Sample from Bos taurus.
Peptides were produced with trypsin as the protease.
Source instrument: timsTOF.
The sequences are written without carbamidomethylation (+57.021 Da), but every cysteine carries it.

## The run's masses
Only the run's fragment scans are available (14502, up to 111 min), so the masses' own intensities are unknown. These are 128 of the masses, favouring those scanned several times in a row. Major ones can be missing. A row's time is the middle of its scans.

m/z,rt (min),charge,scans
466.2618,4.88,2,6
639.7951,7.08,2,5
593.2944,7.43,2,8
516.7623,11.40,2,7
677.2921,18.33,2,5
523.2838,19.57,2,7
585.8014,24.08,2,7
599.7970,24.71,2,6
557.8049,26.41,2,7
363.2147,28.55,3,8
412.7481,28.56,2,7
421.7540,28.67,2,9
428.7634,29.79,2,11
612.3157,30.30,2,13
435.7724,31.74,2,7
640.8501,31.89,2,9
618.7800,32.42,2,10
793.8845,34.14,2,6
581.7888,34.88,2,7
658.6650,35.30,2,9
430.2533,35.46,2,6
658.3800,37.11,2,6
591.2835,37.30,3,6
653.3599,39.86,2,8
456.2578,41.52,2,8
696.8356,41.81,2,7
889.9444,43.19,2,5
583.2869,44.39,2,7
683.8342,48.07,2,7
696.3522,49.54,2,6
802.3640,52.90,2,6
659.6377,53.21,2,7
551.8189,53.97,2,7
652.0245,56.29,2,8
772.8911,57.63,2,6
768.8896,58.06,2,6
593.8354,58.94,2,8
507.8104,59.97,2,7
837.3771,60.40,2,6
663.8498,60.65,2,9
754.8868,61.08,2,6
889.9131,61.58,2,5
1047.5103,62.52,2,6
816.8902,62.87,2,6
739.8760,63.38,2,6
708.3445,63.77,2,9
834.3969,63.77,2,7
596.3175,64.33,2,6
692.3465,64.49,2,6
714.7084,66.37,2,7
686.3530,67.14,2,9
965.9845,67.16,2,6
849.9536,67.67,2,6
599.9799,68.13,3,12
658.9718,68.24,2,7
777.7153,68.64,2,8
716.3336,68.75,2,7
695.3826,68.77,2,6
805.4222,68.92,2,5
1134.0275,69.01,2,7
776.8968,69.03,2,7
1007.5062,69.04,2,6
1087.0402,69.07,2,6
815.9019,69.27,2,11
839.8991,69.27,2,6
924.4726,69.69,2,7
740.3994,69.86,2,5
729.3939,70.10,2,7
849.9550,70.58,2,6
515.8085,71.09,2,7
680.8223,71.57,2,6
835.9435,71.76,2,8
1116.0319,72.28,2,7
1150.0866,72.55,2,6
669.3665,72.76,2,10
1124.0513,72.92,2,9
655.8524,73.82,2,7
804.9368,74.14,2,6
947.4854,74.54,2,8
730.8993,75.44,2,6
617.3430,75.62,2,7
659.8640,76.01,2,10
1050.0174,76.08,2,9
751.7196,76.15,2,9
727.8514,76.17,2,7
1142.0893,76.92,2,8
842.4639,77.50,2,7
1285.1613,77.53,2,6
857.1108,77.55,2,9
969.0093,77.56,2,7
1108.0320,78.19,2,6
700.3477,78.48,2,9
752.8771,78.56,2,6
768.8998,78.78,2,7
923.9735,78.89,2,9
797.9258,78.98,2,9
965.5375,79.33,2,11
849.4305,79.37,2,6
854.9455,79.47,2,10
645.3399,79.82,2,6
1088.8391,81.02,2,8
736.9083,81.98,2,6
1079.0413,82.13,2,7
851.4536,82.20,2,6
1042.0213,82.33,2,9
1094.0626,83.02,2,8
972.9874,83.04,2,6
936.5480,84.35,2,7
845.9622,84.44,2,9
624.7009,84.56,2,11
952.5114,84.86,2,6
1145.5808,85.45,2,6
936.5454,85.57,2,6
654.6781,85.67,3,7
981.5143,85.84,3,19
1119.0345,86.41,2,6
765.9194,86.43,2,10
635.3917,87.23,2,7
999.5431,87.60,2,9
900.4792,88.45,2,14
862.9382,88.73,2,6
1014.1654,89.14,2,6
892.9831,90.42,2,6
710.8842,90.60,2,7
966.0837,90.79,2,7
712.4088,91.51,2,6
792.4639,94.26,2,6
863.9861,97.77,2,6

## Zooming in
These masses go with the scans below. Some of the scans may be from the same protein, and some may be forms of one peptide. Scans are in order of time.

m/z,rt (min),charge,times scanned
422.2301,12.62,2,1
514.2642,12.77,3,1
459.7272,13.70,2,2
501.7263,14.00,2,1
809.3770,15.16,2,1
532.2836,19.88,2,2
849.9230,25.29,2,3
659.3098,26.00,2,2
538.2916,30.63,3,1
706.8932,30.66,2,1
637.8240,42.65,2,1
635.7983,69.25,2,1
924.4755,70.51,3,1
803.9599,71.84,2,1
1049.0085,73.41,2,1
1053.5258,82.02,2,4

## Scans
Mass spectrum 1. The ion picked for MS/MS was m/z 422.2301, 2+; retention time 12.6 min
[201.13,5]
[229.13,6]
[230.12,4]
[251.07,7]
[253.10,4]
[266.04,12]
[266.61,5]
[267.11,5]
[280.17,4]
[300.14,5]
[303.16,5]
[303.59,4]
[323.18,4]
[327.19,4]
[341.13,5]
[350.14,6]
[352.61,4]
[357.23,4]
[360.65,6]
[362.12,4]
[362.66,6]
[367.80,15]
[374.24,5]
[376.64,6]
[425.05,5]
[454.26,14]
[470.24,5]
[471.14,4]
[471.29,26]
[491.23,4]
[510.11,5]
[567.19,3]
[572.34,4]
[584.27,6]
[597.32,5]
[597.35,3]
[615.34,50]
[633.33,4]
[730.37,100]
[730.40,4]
Ion assignments:
374.24	y3
471.29	y4
615.34	y6
730.37	y7
584.27	b6
454.26	y4-NH3
Shortlist:
1. IDGSPNLK - confident, 99%
From: Sodium/potassium-transporting ATPase subunit beta-3 (ATP1B3, Q3T0C6)

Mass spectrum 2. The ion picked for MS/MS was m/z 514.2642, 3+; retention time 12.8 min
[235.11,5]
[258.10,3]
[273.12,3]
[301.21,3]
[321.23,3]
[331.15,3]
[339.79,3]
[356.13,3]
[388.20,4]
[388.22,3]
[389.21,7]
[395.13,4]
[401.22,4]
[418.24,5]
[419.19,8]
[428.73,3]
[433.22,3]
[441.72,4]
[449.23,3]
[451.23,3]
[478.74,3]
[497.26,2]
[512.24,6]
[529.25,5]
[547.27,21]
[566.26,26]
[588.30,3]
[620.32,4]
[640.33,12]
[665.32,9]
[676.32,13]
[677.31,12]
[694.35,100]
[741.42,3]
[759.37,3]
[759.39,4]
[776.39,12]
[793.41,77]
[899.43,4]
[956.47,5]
Ion assignments: none
Shortlist: not identified

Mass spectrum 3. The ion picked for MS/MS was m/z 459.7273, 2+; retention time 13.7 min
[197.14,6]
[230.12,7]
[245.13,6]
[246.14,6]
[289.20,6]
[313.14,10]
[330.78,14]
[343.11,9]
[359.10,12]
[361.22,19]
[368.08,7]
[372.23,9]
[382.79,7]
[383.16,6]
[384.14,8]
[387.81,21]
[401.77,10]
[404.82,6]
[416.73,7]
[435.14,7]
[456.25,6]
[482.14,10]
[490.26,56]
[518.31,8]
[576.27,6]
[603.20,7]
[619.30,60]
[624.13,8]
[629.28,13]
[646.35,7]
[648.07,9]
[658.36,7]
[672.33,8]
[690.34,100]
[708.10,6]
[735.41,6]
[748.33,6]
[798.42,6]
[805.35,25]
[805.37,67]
Ion assignments:
361.22	y3
490.26	y4
619.30	y5
690.34	y6
805.37	y7
245.13	y2-NH3
672.33	y6-H2O
Shortlist:
1. LDAEEVSR - confident, 99%
From: NADPH:adrenodoxin oxidoreductase, mitochondrial (FDXR, P08165)

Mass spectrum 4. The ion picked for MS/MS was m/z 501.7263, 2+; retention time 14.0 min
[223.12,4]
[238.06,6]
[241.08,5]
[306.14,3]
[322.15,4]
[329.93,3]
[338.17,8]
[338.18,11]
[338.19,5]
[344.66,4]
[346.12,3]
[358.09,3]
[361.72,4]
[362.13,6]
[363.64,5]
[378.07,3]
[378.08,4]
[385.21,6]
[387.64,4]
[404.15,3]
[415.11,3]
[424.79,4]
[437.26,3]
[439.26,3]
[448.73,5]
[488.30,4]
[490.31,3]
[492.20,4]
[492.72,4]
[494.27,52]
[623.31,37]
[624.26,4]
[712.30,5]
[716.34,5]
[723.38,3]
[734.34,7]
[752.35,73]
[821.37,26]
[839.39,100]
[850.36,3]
Ion assignments:
338.18	y2
437.26	y3
494.27	y4
623.31	y5
752.35	y6
839.39	y7
734.34	y6-H2O
821.37	y7-H2O
362.13	b3-H2O
346.12	internal-SEE
Shortlist:
1. YSEEGVYR - confident, 99%
From: Palmitoyl-protein thioesterase ABHD10, mitochondrial (ABHD10, Q5E9H9)

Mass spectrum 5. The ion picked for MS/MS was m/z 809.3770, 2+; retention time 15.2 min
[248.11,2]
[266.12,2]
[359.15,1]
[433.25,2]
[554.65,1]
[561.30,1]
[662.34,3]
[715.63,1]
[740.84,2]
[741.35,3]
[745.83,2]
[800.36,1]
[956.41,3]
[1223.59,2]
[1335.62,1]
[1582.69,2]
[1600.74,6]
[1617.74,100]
Ion assignments:
561.30	y4
662.34	y5
1223.59	y10
740.84	y12 2+
266.12	b2
956.41	b8
1335.62	y11-NH3
248.11	b2-H2O
800.36	p-H2O 2+
1617.74	p
741.35	y12 2+ iso1
Shortlist:
1. HQEGEIFDTEREK - fairly confident, 90%
From: Large ribosomal subunit protein eL6 (RPL6, Q58DQ3)

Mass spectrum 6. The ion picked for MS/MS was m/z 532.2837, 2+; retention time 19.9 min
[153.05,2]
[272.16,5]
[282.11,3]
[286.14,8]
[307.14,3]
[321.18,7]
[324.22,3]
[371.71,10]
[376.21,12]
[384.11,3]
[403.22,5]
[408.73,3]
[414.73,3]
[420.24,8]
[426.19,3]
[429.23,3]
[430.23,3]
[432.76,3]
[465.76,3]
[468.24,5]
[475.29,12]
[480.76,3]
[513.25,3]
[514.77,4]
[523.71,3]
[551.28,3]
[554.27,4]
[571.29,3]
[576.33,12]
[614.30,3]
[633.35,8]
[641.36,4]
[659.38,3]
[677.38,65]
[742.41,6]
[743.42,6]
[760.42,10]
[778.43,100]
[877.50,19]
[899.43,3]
Ion assignments:
376.21	y4
475.29	y5
576.33	y6
677.38	y7
778.43	y8
877.50	y9
286.14	b3
760.42	y8-H2O
465.76	y10-H2O 2+
272.16	internal-AVT
Shortlist:
1. DAVTTTVTGAK - confident, 99%
From: Perilipin-2 (PLIN2, Q9TUM6)

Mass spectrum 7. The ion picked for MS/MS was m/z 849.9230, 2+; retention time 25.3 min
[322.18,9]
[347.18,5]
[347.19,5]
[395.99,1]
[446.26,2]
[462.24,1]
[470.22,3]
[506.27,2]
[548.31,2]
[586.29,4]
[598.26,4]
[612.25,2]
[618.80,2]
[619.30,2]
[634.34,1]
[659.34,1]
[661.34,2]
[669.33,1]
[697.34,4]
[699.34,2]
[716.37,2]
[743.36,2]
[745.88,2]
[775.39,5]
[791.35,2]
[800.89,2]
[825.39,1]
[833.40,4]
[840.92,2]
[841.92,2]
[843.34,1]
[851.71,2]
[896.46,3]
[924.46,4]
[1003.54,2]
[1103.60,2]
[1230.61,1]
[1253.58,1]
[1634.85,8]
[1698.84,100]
Ion assignments:
347.19	y3
446.26	y4
661.34	y7
775.39	y8
1230.61	y12
745.88	y14 2+
322.18	b3
598.26	b5
697.34	b6
825.39	b7
924.46	b8
1253.58	b12
896.46	a8
840.92	p-H2O 2+
1698.84	p
Shortlist:
1. AHLM[Oxidation]EVQVNGGTVAEK - confident, 99%
From: Large ribosomal subunit protein uL3 (RPL3, P39872)

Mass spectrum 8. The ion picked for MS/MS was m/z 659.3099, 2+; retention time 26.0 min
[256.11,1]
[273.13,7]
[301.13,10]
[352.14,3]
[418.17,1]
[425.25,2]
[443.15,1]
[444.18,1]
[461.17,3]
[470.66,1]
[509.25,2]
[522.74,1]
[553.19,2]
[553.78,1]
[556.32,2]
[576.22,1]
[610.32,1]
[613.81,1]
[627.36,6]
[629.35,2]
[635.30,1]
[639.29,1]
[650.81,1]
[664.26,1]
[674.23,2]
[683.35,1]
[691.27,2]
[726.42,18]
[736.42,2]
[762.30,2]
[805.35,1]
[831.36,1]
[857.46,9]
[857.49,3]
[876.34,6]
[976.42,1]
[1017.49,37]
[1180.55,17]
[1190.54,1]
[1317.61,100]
Ion assignments:
556.32	y5
627.36	y6
726.42	y7
857.46	y8
1017.49	y9
509.25	y9 2+
1180.55	y10
301.13	b2
461.17	b3
691.27	b5
762.30	b6
876.34	b7
425.25	y4-NH3
610.32	y6-NH3
443.15	b3-H2O
273.13	a2
650.81	p-NH3 2+
1317.61	p
Shortlist:
1. HYCMVANPVAR - confident, 99%
From: Major vault protein (MVP, Q3SYU9)

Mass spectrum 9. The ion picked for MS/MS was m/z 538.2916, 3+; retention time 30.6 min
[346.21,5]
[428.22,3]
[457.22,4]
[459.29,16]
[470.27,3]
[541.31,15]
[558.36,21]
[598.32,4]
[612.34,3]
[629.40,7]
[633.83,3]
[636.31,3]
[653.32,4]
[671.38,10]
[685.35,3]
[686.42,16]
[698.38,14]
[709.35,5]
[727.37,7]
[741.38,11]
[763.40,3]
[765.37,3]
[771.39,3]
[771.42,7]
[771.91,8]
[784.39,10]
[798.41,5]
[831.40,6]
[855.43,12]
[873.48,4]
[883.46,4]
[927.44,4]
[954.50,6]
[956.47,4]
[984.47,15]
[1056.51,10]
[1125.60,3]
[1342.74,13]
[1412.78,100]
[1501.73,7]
Ion assignments:
346.21	y3
459.29	y4
558.36	y5
629.40	y6
686.42	y7
671.38	y13 2+
1412.78	y14
771.42	y15 2+
612.34	b6
741.38	b7
798.41	b8
927.44	b9
984.47	b10
698.38	y14-NH3 2+
956.47	a10
Shortlist:
1. AEAARIEGEGAVLQAK - confident, 99%
From: Major vault protein (MVP, Q3SYU9)

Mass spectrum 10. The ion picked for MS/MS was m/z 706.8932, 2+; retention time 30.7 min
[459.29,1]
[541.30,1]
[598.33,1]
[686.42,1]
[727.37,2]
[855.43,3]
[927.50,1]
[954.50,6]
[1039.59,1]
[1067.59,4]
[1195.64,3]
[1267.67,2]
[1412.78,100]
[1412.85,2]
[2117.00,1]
Relative to scan 9, this peptide measures about 200.08 Da lighter. Shared peaks include scan 9's y4 and y7. Shifted by that mass: scan 9's b7 to 541.30 (b5 here), b8 to 598.33 (b6 here), b9 to 727.37 (b7 here).
Ion assignments:
459.29	y4
686.42	y7
541.30	b5
598.33	b6
727.37	b7
855.43	b9
954.50	b10
1067.59	b11
1195.64	b12
1039.59	a11
1412.78	p
Shortlist:
1. AARIEGEGAVLQAK - confident, 99%
From: Major vault protein (MVP, Q3SYU9)

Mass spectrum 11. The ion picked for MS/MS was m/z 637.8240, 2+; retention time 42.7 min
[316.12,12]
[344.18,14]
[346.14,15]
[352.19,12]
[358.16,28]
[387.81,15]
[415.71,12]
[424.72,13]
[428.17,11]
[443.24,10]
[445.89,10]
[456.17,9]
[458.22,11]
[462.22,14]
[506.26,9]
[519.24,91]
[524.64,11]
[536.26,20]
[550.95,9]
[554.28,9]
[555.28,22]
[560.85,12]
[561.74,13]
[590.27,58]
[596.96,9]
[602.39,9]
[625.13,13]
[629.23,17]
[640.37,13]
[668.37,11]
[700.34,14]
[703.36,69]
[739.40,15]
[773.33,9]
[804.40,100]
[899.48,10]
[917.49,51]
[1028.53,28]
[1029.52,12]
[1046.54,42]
Ion assignments:
462.22	y4
519.24	y5
590.27	y6
703.36	y7
352.19	y7 2+
804.40	y8
917.49	y9
1046.54	y10
358.16	b3
899.48	y9-H2O
1028.53	y10-H2O
1029.52	y10-NH3
554.28	b5-H2O
344.18	internal-ELT
Shortlist:
1. EVELTLAGDEAK - confident, 99%
From: A-kinase anchoring protein 1 (AKAP1, E1BMU6)

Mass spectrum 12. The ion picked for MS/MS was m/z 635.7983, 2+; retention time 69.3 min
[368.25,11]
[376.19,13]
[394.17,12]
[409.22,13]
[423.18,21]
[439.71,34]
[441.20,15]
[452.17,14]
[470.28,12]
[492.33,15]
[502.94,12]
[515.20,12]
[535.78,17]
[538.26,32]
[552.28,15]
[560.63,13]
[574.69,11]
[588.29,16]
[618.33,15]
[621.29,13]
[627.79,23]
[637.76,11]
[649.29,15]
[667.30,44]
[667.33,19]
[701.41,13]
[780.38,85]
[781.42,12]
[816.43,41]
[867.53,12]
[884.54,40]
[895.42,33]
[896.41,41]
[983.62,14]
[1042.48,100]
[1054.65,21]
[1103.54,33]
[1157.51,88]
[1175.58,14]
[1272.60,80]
Ion assignments:
409.22	y3
538.26	y4
667.30	y5
780.38	y6
895.42	y7
1042.48	y8
1157.51	y9
376.19	b3
649.29	y5-H2O
Shortlist:
1. IDFDLEEYAR - confident, 99%
From: Cytosolic non-specific dipeptidase (CNDP2, Q3ZC84)

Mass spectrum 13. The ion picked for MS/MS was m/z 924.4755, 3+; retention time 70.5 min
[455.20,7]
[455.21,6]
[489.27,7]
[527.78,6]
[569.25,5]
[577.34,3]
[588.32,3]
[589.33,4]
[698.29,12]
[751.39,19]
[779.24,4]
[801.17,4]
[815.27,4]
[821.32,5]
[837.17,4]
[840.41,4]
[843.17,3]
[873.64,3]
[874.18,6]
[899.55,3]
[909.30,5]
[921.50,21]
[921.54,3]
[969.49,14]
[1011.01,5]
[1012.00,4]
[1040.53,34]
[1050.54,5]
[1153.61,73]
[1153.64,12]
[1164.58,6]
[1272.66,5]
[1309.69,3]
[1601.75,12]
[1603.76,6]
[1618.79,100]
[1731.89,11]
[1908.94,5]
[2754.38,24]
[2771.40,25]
Ion assignments:
489.27	y4
751.39	y6
921.50	y8
1050.54	y9
1164.58	y10
1618.79	y14
969.49	b8
1040.53	b9
1153.61	b10
1011.01	b18 2+
1601.75	y14-NH3
2771.40	p
455.21	internal-PLDE
698.29	internal-PLDENE
Shortlist:
1. VEVVEERQAIPLDENEGIYVQDVK - fairly confident, 90%
From: Major vault protein (MVP, Q3SYU9)

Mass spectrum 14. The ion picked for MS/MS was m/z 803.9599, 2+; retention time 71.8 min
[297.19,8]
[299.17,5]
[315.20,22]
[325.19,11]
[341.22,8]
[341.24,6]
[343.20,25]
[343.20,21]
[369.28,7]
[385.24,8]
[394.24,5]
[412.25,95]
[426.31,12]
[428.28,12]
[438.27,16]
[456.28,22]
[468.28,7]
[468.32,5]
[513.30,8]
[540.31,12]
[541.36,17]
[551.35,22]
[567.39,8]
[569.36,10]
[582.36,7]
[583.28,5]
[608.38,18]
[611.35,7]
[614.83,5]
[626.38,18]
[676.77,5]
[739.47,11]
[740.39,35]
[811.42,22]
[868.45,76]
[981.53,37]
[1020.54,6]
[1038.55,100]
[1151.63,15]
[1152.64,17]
Ion assignments:
315.20	y3
412.25	y4
540.31	y5
611.35	y6
740.39	y7
811.42	y8
868.45	y9
981.53	y10
1038.55	y11
1151.63	y12
343.20	b4
456.28	b5
569.36	b6
626.38	b7
739.47	b8
297.19	y3-H2O
394.24	y4-H2O
1020.54	y11-H2O
325.19	b4-H2O
438.27	b5-H2O
551.35	b6-H2O
608.38	b7-H2O
428.28	a5
299.17	internal-GLGA
341.22	internal-GLLG
1152.64	y12 iso1
Shortlist:
1. TALGLLGLGAEAQPPAK - confident, 99%
From: Major vault protein (MVP, Q3SYU9)

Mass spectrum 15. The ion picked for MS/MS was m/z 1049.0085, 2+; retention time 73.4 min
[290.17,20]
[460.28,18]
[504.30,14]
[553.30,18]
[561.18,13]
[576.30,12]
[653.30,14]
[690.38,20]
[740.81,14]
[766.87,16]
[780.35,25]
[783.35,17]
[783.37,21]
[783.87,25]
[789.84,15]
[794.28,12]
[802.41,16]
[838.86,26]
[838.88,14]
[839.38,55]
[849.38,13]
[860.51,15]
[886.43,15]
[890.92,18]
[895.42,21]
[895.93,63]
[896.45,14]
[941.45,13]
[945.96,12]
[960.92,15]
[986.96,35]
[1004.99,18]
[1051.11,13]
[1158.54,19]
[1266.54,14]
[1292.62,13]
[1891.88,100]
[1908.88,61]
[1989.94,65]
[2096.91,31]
Ion assignments:
290.17	y3
504.30	y5
690.38	y6
1292.62	b11
1908.88	b16
553.30	b5-H2O
838.88	b14-H2O 2+
839.38	b14-NH3 2+
895.42	b15-H2O 2+
895.93	b15-NH3 2+
1891.88	b16-NH3
945.96	b16-H2O 2+
1989.94	b17-H2O
Shortlist:
1. LTDIQYGREESDWTITVA - fairly confident, 90%
From: Branched-chain-amino-acid aminotransferase (BCAT1, A0AAA9SX45)

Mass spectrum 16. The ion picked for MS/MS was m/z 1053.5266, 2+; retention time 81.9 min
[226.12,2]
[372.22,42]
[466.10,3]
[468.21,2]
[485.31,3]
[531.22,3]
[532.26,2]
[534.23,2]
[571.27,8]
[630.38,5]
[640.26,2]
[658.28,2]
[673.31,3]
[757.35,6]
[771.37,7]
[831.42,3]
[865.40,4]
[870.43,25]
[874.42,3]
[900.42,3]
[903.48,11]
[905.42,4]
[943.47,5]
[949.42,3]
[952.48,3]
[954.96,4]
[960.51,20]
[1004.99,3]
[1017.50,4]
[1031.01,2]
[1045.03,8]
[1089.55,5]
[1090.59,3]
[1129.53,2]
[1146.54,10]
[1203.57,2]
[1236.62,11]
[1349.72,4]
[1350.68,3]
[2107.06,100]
Ion assignments:
372.22	y3
485.31	y4
903.48	y8
960.51	y9
1089.55	y10
1236.62	y11
1349.72	y12
571.27	b6
757.35	b7
870.43	b8
1017.50	b9
1146.54	b10
1203.57	b11
943.47	y9-NH3
1045.03	p-NH3 2+
226.12	internal-PQ
Shortlist:
1. VVAGDEWLFEGPGTYIPQK - fairly confident, 90%
From: Major vault protein (MVP, Q3SYU9)

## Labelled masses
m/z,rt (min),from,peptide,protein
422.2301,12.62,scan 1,IDGSPNLK,ATP1B3
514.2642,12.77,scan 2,not assigned,-
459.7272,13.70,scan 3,LDAEEVSR,FDXR
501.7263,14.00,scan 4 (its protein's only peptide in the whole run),YSEEGVYR,ABHD10 (rests on one peptide)
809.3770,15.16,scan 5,HQEGEIFDTEREK,RPL6
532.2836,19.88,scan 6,DAVTTTVTGAK,PLIN2
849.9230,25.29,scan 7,AHLM[Oxidation]EVQVNGGTVAEK,RPL3
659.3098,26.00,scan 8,HYCMVANPVAR,MVP
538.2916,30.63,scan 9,AEAARIEGEGAVLQAK,MVP
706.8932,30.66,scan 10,AARIEGEGAVLQAK,MVP
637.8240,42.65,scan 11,EVELTLAGDEAK,AKAP1
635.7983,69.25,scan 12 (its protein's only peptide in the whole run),IDFDLEEYAR,CNDP2 (rests on one peptide)
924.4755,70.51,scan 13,VEVVEERQAIPLDENEGIYVQDVK,MVP
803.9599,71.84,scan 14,TALGLLGLGAEAQPPAK,MVP
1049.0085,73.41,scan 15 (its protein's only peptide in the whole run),LTDIQYGREESDWTITVA,BCAT1 (rests on one peptide)
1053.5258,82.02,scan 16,VVAGDEWLFEGPGTYIPQK,MVP

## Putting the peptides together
- Scans 8, 9, 10, 13, 14 and 16: 6 peptides of Major vault protein (MVP, Q3SYU9). These scans cover residues 57-67, 137-155, 371-394, 730-745 and 844-860 of its 890 residues.